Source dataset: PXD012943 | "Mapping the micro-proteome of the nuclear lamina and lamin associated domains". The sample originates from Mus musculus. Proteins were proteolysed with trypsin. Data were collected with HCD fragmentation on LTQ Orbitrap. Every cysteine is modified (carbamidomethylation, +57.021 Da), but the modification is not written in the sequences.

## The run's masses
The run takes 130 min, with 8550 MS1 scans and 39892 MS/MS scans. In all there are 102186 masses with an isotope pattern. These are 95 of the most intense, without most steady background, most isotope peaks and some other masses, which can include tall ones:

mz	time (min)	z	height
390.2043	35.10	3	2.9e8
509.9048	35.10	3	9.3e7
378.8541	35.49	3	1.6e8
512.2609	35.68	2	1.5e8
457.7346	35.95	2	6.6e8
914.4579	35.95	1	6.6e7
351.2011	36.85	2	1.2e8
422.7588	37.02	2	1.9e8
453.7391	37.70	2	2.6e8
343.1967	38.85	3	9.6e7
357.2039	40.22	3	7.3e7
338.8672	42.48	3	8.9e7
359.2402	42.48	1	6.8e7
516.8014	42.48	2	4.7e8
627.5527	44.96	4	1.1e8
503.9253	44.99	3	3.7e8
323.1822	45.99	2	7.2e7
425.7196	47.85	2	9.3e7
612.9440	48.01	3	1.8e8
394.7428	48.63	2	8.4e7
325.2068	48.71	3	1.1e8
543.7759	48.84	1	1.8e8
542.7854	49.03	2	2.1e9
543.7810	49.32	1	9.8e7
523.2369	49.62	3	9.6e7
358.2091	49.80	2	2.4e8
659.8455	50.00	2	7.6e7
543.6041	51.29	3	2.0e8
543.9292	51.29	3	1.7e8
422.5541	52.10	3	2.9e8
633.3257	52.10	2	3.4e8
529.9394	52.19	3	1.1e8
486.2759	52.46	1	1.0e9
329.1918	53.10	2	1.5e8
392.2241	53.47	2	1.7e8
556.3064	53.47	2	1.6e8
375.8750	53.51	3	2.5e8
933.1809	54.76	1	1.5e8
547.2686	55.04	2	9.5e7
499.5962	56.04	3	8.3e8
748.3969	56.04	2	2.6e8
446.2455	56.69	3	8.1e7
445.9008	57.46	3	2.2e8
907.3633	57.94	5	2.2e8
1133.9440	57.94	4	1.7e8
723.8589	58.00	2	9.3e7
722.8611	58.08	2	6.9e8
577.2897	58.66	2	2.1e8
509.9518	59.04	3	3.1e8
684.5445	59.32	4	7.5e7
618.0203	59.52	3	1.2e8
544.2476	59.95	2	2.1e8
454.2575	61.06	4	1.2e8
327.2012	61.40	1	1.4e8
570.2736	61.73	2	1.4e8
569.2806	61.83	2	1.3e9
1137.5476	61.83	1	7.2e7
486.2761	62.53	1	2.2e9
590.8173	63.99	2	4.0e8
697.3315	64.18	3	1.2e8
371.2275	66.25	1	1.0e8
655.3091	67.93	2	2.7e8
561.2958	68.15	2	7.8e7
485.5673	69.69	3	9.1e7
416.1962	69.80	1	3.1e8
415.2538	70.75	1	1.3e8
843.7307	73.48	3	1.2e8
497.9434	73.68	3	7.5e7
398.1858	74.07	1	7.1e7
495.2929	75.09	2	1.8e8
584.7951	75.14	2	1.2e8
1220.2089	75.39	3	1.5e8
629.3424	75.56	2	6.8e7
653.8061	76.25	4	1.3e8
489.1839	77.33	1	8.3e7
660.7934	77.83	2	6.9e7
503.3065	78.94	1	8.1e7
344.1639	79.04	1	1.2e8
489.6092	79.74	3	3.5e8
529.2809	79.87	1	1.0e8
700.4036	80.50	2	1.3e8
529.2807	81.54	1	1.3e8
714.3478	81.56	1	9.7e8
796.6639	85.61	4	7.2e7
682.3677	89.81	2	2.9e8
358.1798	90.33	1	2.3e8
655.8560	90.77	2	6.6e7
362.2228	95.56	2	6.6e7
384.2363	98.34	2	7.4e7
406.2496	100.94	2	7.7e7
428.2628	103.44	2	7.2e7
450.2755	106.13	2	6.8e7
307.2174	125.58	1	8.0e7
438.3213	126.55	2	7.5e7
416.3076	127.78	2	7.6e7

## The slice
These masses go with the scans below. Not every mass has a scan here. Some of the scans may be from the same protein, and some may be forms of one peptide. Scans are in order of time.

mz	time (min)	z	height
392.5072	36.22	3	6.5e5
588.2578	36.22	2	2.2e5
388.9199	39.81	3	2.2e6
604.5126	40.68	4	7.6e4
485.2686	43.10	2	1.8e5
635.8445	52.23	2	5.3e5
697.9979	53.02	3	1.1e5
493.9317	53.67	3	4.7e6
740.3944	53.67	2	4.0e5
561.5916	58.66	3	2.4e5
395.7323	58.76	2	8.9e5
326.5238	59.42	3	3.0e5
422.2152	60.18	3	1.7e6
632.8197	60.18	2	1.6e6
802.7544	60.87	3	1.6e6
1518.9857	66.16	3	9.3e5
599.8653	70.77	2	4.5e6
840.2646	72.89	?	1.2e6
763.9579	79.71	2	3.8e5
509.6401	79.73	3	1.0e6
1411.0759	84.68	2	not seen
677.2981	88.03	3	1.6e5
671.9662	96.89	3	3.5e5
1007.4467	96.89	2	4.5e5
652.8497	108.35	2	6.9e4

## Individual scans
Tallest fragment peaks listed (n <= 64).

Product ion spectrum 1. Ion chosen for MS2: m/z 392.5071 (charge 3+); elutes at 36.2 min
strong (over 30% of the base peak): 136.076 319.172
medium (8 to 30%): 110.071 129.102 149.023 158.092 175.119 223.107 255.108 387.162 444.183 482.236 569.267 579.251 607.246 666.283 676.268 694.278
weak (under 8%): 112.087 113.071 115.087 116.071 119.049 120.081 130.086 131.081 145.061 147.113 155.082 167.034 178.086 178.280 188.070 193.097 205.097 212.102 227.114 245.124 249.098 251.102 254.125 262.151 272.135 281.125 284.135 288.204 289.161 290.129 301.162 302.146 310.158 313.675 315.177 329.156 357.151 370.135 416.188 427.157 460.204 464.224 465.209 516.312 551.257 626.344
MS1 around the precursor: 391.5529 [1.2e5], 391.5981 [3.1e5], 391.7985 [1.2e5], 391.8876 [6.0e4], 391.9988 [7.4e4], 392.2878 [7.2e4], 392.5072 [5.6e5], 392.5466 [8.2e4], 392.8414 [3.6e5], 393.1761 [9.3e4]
Peak identities:
  175.119 y1 +R
  262.151 y2 +S
  319.172 y3 +G
  482.236 y4 +Y
  569.267 y5 +S
  272.135 b2 +DR
  387.162 b3 +D
  444.183 b4 +G
  607.246 b5 +Y
  694.278 b6 +S
  158.092 y1-NH3
  245.124 y2-NH3
  301.162 y3-H2O
  302.146 y3-NH3
  464.224 y4-H2O
  465.209 y4-NH3
  551.257 y5-H2O
  254.125 b2-H2O
  255.108 b2-NH3
  370.135 b3-NH3
  427.157 b4-NH3
  676.268 b6-H2O
  416.188 a4
  579.251 a5
  666.283 a6
  145.061 GS internal
  223.107 YS-CO internal
  251.102 YS internal
  329.156 RDG internal
  112.087 Imm-R-NH3
  136.076 Imm-Y
First choice: DRDGYSYGSR, almost certain
Protein: Serine/arginine-rich splicing factor 6 (Srsf6, Q3TWW8)

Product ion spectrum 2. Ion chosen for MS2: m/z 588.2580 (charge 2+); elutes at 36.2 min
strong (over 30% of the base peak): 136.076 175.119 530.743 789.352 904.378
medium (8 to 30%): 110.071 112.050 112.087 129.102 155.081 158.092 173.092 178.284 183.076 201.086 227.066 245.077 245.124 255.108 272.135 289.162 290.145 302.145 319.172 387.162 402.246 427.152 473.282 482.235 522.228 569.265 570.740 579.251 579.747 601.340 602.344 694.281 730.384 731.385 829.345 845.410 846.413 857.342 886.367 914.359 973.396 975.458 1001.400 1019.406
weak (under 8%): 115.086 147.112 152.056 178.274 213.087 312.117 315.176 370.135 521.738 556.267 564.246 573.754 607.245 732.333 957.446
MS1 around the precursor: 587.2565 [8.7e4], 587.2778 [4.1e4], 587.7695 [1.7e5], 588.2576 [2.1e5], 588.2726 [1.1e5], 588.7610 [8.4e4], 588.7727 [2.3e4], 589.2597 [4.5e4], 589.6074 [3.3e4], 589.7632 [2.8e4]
The same neutral mass as scan 1, at another charge and at about the same time. Recurring here: scan 1's b2, b3, b5, b6, y1, y3, y4 and y5.
Peak identities:
  175.119 y1 +R
  319.172 y3 +GS
  482.235 y4 +Y
  569.265 y5 +S
  732.333 y6 +Y
  789.352 y7 +G
  904.378 y8 +D
  530.743 y9^2 +R
  272.135 b2 +DR
  387.162 b3 +D
  607.245 b5 +GY
  694.281 b6 +S
  857.342 b7 +Y
  914.359 b8 +G
  1001.400 b9 +S
  158.092 y1-NH3
  245.124 y2-NH3
  302.145 y3-NH3
  886.367 y8-H2O
  521.738 y9-H2O^2
  522.228 y9-NH3^2
  255.108 b2-NH3
  370.135 b3-NH3
  427.152 b4-NH3
  829.345 a7
  973.396 a9
  579.251 precursor-H2O^2
  579.747 precursor-NH3^2
  112.087 Imm-R-NH3
  136.076 Imm-Y
First choice: DRDGYSYGSR, almost certain
Protein: Serine/arginine-rich splicing factor 6 (Srsf6, Q3TWW8)

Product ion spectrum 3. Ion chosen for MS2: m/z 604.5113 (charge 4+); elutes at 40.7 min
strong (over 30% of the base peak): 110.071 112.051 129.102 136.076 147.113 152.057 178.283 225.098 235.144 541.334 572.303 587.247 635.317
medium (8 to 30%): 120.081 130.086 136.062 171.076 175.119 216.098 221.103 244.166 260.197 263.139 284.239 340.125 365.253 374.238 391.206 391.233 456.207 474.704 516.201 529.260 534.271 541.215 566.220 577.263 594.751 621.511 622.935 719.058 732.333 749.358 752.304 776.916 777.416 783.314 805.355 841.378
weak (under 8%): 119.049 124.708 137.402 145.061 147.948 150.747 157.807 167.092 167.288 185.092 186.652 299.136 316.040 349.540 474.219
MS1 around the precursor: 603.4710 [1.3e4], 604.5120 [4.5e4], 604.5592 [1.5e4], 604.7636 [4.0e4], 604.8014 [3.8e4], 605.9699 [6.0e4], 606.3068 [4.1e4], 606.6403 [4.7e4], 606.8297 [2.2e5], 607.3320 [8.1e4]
Peak identities:
  147.113 y1 +K
  260.197 y2 +I
  374.238 y3 +N
  534.271 y4 +C
  635.317 y5 +T
  749.358 y6 +N
  225.098 b2 +HS
  340.125 b3 +D
  566.220 b5 +PE
  752.304 b6 +W
  783.314 b14^2
  129.102 y1-H2O
  130.086 y1-NH3
  732.333 y6-NH3
  474.219 y8-H2O^2
  474.704 y8-NH3^2
  110.071 Imm-H
First choice: HSDPEWHSQTTSGDTNTCNIK, almost certain
Protein: Pericentrin (Pcnt, P48725)

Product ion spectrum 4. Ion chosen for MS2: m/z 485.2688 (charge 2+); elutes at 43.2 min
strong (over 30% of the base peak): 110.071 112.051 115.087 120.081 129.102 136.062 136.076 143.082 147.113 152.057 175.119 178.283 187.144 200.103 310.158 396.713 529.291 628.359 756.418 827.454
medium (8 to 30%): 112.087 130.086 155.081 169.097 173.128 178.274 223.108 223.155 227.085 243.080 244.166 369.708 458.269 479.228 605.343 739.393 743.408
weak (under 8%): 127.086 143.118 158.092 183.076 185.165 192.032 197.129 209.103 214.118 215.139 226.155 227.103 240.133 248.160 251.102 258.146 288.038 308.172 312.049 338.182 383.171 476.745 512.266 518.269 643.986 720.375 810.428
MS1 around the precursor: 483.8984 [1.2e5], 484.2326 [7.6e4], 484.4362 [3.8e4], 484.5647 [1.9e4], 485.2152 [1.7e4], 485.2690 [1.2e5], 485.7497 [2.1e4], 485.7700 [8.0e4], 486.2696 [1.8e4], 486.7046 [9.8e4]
Peak identities:
  175.119 y1 +R
  529.291 y2 +K(+226.08)
  628.359 y3 +V
  756.418 y4 +Q
  827.454 y5 +A
  143.082 b2 +AA
  214.118 b3 +A
  158.092 y1-NH3
  512.266 y2-NH3
  739.393 y4-NH3
  810.428 y5-NH3
  115.087 a2
  112.087 Imm-R-NH3
First choice: AAAQVK(+226.08)R, highly likely
Protein: Nucleolar and coiled-body phosphoprotein 1 (Nolc1, E9Q5C9)

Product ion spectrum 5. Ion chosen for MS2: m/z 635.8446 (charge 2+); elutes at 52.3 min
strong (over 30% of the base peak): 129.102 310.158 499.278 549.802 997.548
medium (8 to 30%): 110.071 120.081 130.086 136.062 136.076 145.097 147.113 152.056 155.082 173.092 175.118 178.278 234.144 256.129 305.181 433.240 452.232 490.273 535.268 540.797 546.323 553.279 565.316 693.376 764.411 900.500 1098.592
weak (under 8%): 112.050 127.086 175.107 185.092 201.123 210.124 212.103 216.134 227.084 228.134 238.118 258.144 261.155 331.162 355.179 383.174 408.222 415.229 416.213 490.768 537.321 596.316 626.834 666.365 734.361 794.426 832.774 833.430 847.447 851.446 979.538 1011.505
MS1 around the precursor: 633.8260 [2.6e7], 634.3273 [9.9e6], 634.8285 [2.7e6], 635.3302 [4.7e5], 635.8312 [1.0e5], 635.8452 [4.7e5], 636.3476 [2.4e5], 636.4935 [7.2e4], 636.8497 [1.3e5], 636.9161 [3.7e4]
Peak identities:
  147.113 y1 +K
  234.144 y2 +S
  305.181 y3 +A
  433.240 y4 +Q
  546.323 y5 +I
  900.500 y6 +K(+226.08)
  997.548 y7 +P
  499.278 y7^2
  1098.592 y8 +T
  549.802 y8^2
  173.092 b2 +AT
  129.102 y1-H2O
  130.086 y1-NH3
  216.134 y2-H2O
  415.229 y4-H2O
  416.213 y4-NH3
  979.538 y7-H2O
  490.273 y7-H2O^2
  490.768 y7-NH3^2
  540.797 y8-H2O^2
  155.082 b2-H2O
  256.129 b3-H2O
  145.097 a2
  626.834 precursor-H2O^2
  452.232 PK(+226.08) internal
  535.268 TPK(+226.08)-H2O internal
  553.279 TPK(+226.08) internal
  565.316 PK(+226.08)I internal
  666.365 TPK(+226.08)I internal
  693.376 PK(+226.08)IQ internal
  764.411 PK(+226.08)IQA internal
  851.446 PK(+226.08)IQAS internal
First choice: ATTPK(+226.08)IQASK, highly likely
Protein: Nucleolar and coiled-body phosphoprotein 1 (Nolc1, E9Q5C9)

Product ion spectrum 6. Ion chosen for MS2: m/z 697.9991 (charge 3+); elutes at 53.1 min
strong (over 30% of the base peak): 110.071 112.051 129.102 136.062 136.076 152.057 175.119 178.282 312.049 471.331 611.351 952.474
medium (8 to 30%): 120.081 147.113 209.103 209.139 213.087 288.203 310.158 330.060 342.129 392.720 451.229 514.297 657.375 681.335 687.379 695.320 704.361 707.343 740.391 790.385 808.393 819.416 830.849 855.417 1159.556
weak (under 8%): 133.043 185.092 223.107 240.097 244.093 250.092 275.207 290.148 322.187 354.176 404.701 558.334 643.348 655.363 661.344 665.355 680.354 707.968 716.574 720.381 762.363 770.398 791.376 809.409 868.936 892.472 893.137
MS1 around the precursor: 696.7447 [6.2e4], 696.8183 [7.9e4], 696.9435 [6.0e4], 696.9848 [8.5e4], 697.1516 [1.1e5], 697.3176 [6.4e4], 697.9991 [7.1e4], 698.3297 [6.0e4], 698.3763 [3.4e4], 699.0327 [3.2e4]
Peak identities:
  175.119 y1 +R
  288.203 y2 +L
  514.297 y4 +PE
  611.351 y5 +P
  740.391 y6 +E
  855.417 y7 +D
  952.474 y8 +P
  209.103 b2 +HA
  322.187 b3 +L
  451.229 b4 +E
  290.148 b5^2 +Q
  707.343 b6 +Q
  354.176 b6^2
  808.393 b7 +T
  404.701 b7^2
  790.385 b7-H2O
  342.129 PDE internal
  110.071 Imm-H
  133.043 Imm-C(cam)
First choice: HALEQQTCATPDEPPELR, almost certain
Protein: Pericentrin (Pcnt, P48725)

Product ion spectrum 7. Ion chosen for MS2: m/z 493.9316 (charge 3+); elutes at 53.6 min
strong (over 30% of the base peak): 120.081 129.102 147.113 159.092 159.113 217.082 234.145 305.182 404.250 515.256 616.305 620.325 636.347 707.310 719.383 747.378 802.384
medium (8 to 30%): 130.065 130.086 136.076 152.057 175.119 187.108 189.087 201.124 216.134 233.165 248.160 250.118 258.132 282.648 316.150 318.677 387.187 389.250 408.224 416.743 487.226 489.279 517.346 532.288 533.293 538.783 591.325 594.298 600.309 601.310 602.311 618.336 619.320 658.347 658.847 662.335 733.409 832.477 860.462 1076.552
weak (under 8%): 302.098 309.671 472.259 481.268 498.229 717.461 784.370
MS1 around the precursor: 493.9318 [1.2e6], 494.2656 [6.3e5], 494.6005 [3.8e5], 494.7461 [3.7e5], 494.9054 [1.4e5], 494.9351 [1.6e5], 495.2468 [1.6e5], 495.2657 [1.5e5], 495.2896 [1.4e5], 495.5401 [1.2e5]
Peak identities:
  147.113 y1 +K
  234.145 y2 +S
  305.182 y3 +A
  404.250 y4 +V
  533.293 y5 +E
  620.325 y6 +S
  733.409 y7 +L
  532.288 b4
  619.320 b5 +S
  747.378 b6 +Q
  860.462 b7 +L
  129.102 y1-H2O
  130.086 y1-NH3
  216.134 y2-H2O
  602.311 y6-H2O
  258.132 b4-NH3^2
  601.310 b5-H2O
  233.165 a2
  591.325 a5
  719.383 a6
  189.087 SE-CO internal
  201.124 LS internal
  217.082 SE internal
  316.150 SEV internal
  387.187 SEVA internal
  487.226 RDSQ internal
  120.081 Imm-F
First choice: FLRDSQLSEVASK, almost certain
Protein: Nucleolar and coiled-body phosphoprotein 1 (Nolc1, E9Q5C9)

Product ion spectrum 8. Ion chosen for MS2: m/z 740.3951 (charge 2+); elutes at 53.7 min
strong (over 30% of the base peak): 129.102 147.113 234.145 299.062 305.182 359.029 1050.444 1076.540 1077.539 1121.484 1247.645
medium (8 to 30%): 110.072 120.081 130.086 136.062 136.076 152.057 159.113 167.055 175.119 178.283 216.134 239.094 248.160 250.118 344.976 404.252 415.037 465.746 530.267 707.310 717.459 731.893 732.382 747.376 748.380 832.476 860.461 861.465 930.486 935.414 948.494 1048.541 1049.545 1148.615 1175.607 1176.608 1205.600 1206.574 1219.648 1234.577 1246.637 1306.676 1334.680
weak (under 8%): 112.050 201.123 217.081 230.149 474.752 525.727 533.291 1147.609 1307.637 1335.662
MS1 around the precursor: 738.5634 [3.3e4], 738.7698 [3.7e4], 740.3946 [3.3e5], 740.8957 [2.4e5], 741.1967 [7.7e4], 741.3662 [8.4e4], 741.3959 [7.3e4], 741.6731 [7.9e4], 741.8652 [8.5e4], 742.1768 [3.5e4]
The same neutral mass as scan 7, in a different charge state and at about the same time. Shared peaks include that scan's b6, b7, y1, y2, y3, y4 and y5.
Peak identities:
  147.113 y1 +K
  234.145 y2 +S
  305.182 y3 +A
  404.252 y4 +V
  533.291 y5 +E
  861.465 y8 +QLS
  948.494 y9 +S
  474.752 y9^2
  747.376 b6
  860.461 b7 +L
  1076.540 b9 +SE
  1175.607 b10 +V
  1246.637 b11 +A
  129.102 y1-H2O
  130.086 y1-NH3
  216.134 y2-H2O
  530.267 b9-NH3^2
  1048.541 a9
  1147.609 a10
  731.893 precursor-NH3^2
  120.081 Imm-F
First choice: FLRDSQLSEVASK, almost certain
Protein: Nucleolar and coiled-body phosphoprotein 1 (Nolc1, E9Q5C9)

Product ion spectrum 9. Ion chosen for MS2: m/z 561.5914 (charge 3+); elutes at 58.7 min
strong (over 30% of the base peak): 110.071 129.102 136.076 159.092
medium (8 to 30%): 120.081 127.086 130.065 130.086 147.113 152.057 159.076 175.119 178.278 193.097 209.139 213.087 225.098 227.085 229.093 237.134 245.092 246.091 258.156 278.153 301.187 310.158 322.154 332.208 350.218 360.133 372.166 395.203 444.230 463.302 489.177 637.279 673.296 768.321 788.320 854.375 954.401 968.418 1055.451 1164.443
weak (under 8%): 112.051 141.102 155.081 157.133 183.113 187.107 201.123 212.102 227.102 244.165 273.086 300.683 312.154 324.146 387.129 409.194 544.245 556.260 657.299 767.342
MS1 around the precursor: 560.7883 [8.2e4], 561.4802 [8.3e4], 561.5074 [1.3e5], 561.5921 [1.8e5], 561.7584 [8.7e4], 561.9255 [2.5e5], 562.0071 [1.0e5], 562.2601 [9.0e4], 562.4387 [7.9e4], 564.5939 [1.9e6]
Peak identities:
  147.113 y1 +K
  278.153 y2 +M
  409.194 y3 +M
  637.279 y5 +NN
  768.321 y6 +M
  954.401 y7 +W
  1055.451 y8 +T
  225.098 b2 +HS
  372.166 b3 +F
  129.102 y1-H2O
  130.086 y1-NH3
  360.133 MNN internal
  110.071 Imm-H
  120.081 Imm-F
  159.092 Imm-W
First choice: HSFKQTWMNNMMK, almost certain
Protein: DNA topoisomerase 2-beta (Top2b, Q64511)

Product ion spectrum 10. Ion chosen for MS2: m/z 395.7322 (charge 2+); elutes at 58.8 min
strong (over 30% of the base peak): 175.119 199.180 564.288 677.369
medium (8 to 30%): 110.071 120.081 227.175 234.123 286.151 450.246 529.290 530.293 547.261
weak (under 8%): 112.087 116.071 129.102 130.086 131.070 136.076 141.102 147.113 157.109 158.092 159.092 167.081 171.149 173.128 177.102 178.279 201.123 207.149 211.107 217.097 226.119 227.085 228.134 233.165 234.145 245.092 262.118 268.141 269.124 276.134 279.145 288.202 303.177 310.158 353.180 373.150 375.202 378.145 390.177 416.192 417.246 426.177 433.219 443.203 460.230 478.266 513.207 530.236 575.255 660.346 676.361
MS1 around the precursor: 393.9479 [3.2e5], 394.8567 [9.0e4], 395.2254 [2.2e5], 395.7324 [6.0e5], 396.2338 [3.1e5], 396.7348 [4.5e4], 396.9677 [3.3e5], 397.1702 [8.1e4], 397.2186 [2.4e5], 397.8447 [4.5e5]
Peak identities:
  175.119 y1 +R
  450.246 y4 +GAF
  564.288 y5 +N
  677.369 y6 +L
  227.175 b2 +IL
  157.109 y1-H2O
  158.092 y1-NH3
  433.219 y4-NH3
  547.261 y5-NH3
  660.346 y6-NH3
  199.180 a2
  228.134 LN internal
  276.134 GAF internal
  390.177 NGAF internal
  112.087 Imm-R-NH3
  120.081 Imm-F
First choice: ILNGAFR, highly likely
Protein: Lysine-specific demethylase PHF2 (Phf2, Q9WTU0)

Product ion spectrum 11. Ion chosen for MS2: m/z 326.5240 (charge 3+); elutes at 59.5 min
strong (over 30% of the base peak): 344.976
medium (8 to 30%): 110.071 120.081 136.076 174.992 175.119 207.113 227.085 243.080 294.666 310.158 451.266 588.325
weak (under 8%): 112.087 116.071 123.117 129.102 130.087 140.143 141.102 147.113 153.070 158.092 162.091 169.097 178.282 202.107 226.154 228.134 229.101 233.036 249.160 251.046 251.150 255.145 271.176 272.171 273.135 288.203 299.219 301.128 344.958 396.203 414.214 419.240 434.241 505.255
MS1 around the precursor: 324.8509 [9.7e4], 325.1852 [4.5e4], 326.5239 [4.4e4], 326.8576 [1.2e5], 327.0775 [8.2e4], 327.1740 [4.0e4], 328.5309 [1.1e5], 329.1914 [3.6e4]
Peak identities:
  175.119 y1 +R
  288.203 y2 +L
  451.266 y3 +Y
  588.325 y4 +H
  294.666 y4^2
  158.092 y1-NH3
  271.176 y2-NH3
  434.241 y3-NH3
  255.145 b4-H2O^2
  249.160 a2
  414.214 YLH internal
  110.071 Imm-H
  112.087 Imm-R-NH3
  136.076 Imm-Y
First choice: LYLHYLR, almost certain
Protein: Pericentrin (Pcnt, P48725)

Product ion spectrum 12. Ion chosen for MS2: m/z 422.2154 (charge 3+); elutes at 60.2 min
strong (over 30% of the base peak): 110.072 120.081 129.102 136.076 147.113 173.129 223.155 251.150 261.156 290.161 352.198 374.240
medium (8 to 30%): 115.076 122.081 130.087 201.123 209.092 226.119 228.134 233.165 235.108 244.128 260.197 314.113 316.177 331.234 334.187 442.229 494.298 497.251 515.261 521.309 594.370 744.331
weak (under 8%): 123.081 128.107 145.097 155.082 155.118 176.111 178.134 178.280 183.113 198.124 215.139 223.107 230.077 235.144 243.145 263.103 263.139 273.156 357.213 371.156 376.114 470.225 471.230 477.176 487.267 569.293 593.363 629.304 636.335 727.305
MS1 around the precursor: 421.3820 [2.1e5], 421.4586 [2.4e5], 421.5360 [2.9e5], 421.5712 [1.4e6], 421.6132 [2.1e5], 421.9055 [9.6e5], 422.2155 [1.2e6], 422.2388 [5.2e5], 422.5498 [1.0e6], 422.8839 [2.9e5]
Peak identities:
  147.113 y1 +K
  261.156 y2 +N
  374.240 y3 +I
  521.309 y4 +F
  636.335 y5 +D
  251.150 b2 +HL
  352.198 b3 +T
  515.261 b4 +Y
  629.304 b5 +N
  744.331 b6 +D
  129.102 y1-H2O
  130.087 y1-NH3
  243.145 y2-H2O
  244.128 y2-NH3
  357.213 y3-NH3
  334.187 b3-H2O
  497.251 b4-H2O
  727.305 b6-NH3
  223.155 a2
  487.267 a4
  215.139 LT internal
  228.134 IN internal
  230.077 ND internal
  235.108 DF-CO internal
  263.103 DF internal
  110.072 Imm-H
  120.081 Imm-F
  136.076 Imm-Y
First choice: HLTYNDFINK, almost certain
Protein: DNA topoisomerase 2-beta (Top2b, Q64511)

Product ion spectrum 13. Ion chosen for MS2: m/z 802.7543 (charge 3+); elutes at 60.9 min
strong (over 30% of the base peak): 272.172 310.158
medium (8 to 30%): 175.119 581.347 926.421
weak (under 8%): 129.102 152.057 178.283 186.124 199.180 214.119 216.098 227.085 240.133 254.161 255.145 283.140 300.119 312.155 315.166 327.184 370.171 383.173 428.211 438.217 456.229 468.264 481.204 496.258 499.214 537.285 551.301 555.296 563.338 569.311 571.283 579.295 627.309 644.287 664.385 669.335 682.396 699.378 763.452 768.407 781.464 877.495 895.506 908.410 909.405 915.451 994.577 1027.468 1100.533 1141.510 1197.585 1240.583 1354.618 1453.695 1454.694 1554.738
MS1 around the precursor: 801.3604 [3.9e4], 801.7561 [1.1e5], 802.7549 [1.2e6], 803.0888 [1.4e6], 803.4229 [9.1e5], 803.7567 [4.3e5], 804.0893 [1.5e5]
Peak identities:
  175.119 y1 +R
  272.172 y2 +P
  571.283 y5 +PSD
  699.378 y6 +K
  915.451 y8 +SE
  1100.533 y10 +GQ
  1197.585 y11 +P
  581.347 b3 +ILK(+226.08)
  682.396 b4 +T
  781.464 b5 +V
  895.506 b6 +N
  994.577 b7 +V
  254.161 y2-H2O
  255.145 y2-NH3
  370.171 y3-NH3
  563.338 b3-H2O
  664.385 b4-H2O
  763.452 b5-H2O
  877.495 b6-H2O
  199.180 a2
  186.124 VN-CO internal
  214.119 VN internal
  216.098 NT internal
  283.140 PGQ internal
  300.119 PSD internal
  315.166 TVN internal
  428.211 KPSD internal
  438.217 K(+226.08)T-H2O internal
  456.229 K(+226.08)T internal
  468.264 LK(+226.08) internal
  499.214 PGQSE internal
  537.285 K(+226.08)TV-H2O internal
  551.301 LK(+226.08)T-H2O internal
  555.296 K(+226.08)TV internal
  569.311 LK(+226.08)T internal
  627.309 PGQSEK internal
  669.335 K(+226.08)TVN internal
First choice: ILK(+226.08)TVNVNTPGQSEKPSDPR, more likely than not
Protein: Zinc finger CCCH domain-containing protein 4 (Zc3h4, Q6ZPZ3), if the peptide is right

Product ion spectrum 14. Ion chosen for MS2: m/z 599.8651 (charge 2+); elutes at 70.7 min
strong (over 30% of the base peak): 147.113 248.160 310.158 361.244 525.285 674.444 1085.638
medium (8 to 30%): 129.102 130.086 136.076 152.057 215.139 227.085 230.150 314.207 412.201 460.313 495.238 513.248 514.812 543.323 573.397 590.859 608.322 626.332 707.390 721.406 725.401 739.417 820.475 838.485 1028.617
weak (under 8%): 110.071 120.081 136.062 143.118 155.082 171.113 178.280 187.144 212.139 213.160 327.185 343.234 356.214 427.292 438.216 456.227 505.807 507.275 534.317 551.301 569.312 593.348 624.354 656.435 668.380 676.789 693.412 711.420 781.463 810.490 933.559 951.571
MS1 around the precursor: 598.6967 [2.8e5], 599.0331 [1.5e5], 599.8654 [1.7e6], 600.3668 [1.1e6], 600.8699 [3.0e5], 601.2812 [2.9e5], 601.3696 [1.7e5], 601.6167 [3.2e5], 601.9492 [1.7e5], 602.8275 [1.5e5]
Peak identities:
  147.113 y1 +K
  248.160 y2 +T
  361.244 y3 +I
  460.313 y4 +V
  573.397 y5 +I
  674.444 y6 +T
  1028.617 y7 +K(+226.08)
  514.812 y7^2
  1085.638 y8 +G
  543.323 y8^2
  171.113 b2 +LG
  525.285 b3 +K(+226.08)
  626.332 b4 +T
  739.417 b5 +I
  838.485 b6 +V
  951.571 b7 +I
  129.102 y1-H2O
  130.086 y1-NH3
  230.150 y2-H2O
  343.234 y3-H2O
  656.435 y6-H2O
  505.807 y7-H2O^2
  534.317 y8-H2O^2
  507.275 b3-H2O
  608.322 b4-H2O
  721.406 b5-H2O
  820.475 b6-H2O
  933.559 b7-H2O
  143.118 a2
  711.420 a5
  810.490 a6
  590.859 precursor-H2O^2
  187.144 TI-CO internal
  213.160 IV internal
  215.139 TI internal
  314.207 TIV internal
  412.201 GK(+226.08) internal
  427.292 TIVI internal
  438.216 K(+226.08)T-H2O internal
  456.227 K(+226.08)T internal
  495.238 GK(+226.08)T-H2O internal
  513.248 GK(+226.08)T internal
  551.301 K(+226.08)TI-H2O internal
  569.312 K(+226.08)TI internal
  668.380 K(+226.08)TIV internal
First choice: LGK(+226.08)TIVITK, highly likely
Protein: Zinc finger matrin-type protein 2 (Zmat2, Q9CPW7)

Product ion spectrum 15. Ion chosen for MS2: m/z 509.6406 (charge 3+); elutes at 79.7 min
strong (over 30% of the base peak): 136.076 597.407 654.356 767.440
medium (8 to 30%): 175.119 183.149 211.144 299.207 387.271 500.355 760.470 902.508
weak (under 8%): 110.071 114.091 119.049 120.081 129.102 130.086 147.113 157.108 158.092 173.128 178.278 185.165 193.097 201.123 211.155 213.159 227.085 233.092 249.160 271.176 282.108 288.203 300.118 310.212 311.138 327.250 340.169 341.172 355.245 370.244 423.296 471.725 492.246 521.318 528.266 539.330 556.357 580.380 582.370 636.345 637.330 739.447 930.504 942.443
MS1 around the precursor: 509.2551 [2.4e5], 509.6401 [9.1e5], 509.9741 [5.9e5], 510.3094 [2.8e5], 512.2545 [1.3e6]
Peak identities:
  175.119 y1 +R
  288.203 y2 +L
  387.271 y3 +V
  500.355 y4 +L
  597.407 y5 +P
  299.207 y5^2
  760.470 y6 +Y
  355.245 b3 +RVV
  539.330 b5 +PS
  654.356 b6 +D
  767.440 b7 +L
  930.504 b8 +Y
  157.108 y1-H2O
  158.092 y1-NH3
  271.176 y2-NH3
  370.244 y3-NH3
  580.380 y5-NH3
  120.081 b2-NH3^2
  521.318 b5-H2O
  636.345 b6-H2O
  637.330 b6-NH3
  327.250 a3
  739.447 a7
  902.508 a8
  183.149 PL-CO internal
  185.165 LV-CO internal
  211.144 PL internal
  213.159 LV internal
  282.108 PSD-H2O internal
  300.118 PSD internal
  310.212 PLV internal
  423.296 PLVL internal
  136.076 Imm-Y
First choice: RVVPSDLYPLVLR, almost certain
Protein: Nucleolar and coiled-body phosphoprotein 1 (Nolc1, E9Q5C9)

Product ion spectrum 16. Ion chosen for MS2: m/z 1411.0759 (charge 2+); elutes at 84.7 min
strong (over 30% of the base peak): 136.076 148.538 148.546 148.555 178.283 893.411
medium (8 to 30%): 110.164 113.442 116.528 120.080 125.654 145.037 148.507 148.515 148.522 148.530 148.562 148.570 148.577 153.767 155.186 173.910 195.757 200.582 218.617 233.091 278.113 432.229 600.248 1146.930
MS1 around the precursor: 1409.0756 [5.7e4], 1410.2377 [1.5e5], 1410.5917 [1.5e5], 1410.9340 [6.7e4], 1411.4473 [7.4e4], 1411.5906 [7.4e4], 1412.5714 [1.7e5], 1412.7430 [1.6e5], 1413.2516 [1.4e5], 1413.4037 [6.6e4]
Peak identities: no ion series assigned
First choice: unidentified

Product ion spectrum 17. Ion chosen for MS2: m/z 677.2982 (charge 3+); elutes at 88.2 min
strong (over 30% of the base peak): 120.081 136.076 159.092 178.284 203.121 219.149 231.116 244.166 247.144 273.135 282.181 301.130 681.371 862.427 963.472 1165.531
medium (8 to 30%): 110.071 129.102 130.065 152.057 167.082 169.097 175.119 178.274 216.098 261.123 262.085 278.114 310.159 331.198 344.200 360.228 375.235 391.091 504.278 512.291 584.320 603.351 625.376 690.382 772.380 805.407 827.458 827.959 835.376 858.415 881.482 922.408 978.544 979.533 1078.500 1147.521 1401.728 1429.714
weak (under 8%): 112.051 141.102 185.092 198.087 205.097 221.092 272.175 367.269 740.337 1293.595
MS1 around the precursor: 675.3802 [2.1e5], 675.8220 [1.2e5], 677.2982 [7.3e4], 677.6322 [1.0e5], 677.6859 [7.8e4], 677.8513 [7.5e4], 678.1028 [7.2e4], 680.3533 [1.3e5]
Peak identities:
  244.166 y2 +PK
  331.198 y3 +S
  835.376 y7
  247.144 b2 +VF
  360.228 b3 +I
  922.408 b7
  129.102 y1-H2O
  858.415 y8-CH4SO
  219.149 a2
  198.087 ASG-H2O internal
  216.098 ASG internal
  391.091 CDD internal
  120.081 Imm-F
  159.092 Imm-W
First choice: VFIWTCDDASGNM(+15.99)WSPK, highly likely
Protein: Protein SEC13 homolog (Sec13, Q9D1M0)

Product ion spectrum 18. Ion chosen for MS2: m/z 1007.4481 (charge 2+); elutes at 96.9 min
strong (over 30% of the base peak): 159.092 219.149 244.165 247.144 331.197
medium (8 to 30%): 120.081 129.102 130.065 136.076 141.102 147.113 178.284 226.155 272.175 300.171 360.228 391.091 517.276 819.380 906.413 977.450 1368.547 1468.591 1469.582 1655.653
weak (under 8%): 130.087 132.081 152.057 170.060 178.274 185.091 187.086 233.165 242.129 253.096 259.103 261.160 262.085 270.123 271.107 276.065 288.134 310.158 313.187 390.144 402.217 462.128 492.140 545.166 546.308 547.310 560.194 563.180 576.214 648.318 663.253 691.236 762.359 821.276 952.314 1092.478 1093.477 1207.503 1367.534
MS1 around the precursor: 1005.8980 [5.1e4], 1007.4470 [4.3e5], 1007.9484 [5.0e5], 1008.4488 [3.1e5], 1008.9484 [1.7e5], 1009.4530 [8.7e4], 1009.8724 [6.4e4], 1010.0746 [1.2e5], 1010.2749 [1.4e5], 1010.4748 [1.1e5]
Relative to scan 17, the neutral mass is about 15.99 Da lighter. Shared peaks include that scan's b2, b3, y2 and y3. Moved by the same mass: scan 17's y7 to 819.380.
Peak identities:
  147.113 y1 +K
  244.165 y2 +P
  331.197 y3 +S
  517.276 y4 +W
  648.318 y5 +M
  762.359 y6 +N
  819.380 y7 +G
  906.413 y8 +S
  977.450 y9 +A
  1092.478 y10 +D
  1207.503 y11 +D
  1367.534 y12 +C
  1468.591 y13 +T
  247.144 b2 +VF
  360.228 b3 +I
  546.308 b4 +W
  129.102 y1-H2O
  130.087 y1-NH3
  226.155 y2-H2O
  313.187 y3-H2O
  219.149 a2
  185.091 SP internal
  233.165 FI-CO internal
  259.103 SGN internal
  261.160 FI internal
  262.085 TC internal
  270.123 WT-H2O internal
  272.175 IW-CO internal
  276.065 CD internal
  288.134 WT internal
  300.171 IW internal
  390.144 SGNM internal
  391.091 CDD internal
  462.128 CDDA internal
  492.140 TCDD internal
  120.081 Imm-F
  159.092 Imm-W
  1093.477 y10 M+1
  1368.547 y12 M+1
  1469.582 y13 M+1
First choice: VFIWTCDDASGNMWSPK, almost certain
Protein: Protein SEC13 homolog (Sec13, Q9D1M0)

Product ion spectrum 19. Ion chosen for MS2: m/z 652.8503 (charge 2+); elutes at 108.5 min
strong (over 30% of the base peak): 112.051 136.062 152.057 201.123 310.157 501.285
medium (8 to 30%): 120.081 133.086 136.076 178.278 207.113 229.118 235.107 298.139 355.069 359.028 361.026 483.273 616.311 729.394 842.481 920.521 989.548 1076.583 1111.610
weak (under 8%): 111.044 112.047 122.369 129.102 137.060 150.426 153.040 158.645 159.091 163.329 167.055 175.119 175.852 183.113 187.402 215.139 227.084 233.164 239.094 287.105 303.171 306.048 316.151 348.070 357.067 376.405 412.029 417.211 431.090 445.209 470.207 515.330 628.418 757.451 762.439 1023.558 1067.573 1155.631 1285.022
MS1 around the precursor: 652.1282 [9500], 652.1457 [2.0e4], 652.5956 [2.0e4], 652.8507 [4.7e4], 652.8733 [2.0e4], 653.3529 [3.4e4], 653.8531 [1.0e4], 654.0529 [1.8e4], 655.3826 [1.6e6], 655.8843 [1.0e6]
Peak identities:
  501.285 y2 +K(+226.08)K
  616.311 y3 +D
  729.394 y4 +L
  842.481 y5 +L
  989.548 y6 +F
  1076.583 y7 +S
  229.118 b2 +DL
  316.151 b3 +S
  129.102 y1-H2O
  483.273 y2-H2O
  298.139 b3-H2O
  445.209 b4-H2O
  201.123 a2
  120.081 Imm-F
First choice: DLSFLLDK(+226.08)K, highly likely
Protein: Lysine-specific demethylase PHF2 (Phf2, Q9WTU0)

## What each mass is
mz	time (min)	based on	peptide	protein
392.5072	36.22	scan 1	DRDGYSYGSR	Srsf6
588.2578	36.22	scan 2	DRDGYSYGSR	Srsf6
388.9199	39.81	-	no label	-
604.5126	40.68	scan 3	HSDPEWHSQTTSGDTNTCNIK	Pcnt
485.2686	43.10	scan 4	AAAQVK(+226.08)R	Nolc1
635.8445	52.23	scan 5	ATTPK(+226.08)IQASK	Nolc1
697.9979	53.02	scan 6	HALEQQTCATPDEPPELR	Pcnt
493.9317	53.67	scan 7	FLRDSQLSEVASK	Nolc1
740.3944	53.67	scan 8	FLRDSQLSEVASK	Nolc1
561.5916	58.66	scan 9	HSFKQTWMNNMMK	Top2b
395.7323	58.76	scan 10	ILNGAFR	Phf2
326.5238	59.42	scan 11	LYLHYLR	Pcnt
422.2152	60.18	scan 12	HLTYNDFINK	Top2b
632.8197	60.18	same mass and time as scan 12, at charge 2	HLTYNDFINK	Top2b
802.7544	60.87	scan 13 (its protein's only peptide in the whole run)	ILK(+226.08)TVNVNTPGQSEKPSDPR (uncertain)	Zc3h4, if the peptide is right (rests on one peptide)
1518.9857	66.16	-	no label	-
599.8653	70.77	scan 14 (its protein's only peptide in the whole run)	LGK(+226.08)TIVITK	Zmat2 (rests on one peptide)
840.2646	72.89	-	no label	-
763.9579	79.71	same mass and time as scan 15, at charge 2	RVVPSDLYPLVLR	Nolc1
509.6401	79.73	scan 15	RVVPSDLYPLVLR	Nolc1
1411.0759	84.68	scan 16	no label	-
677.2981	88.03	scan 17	VFIWTCDDASGNM(+15.99)WSPK	Sec13
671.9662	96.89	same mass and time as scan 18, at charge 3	VFIWTCDDASGNMWSPK	Sec13
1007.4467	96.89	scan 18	VFIWTCDDASGNMWSPK	Sec13
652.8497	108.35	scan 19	DLSFLLDK(+226.08)K	Phf2

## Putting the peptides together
- Scans 3, 6 and 11: 3 peptides of Pericentrin (Pcnt, P48725). These scans cover residues 1628-1645, 2673-2693 and 2697-2703 of its 2898 residues.
- Scans 4, 5, 7, 8 and 15: 4 peptides of Nucleolar and coiled-body phosphoprotein 1 (Nolc1, E9Q5C9). These scans cover residues 8-33, 108-114 and 538-547 of its 702 residues.
- Scans 9 and 12: 2 peptides of DNA topoisomerase 2-beta (Top2b, Q64511). These scans cover residues 197-209 and 701-710 of its 1612 residues.
- Scans 10 and 19: 2 peptides of Lysine-specific demethylase PHF2 (Phf2, Q9WTU0). These scans cover residues 401-407 and 699-707 of its 1096 residues.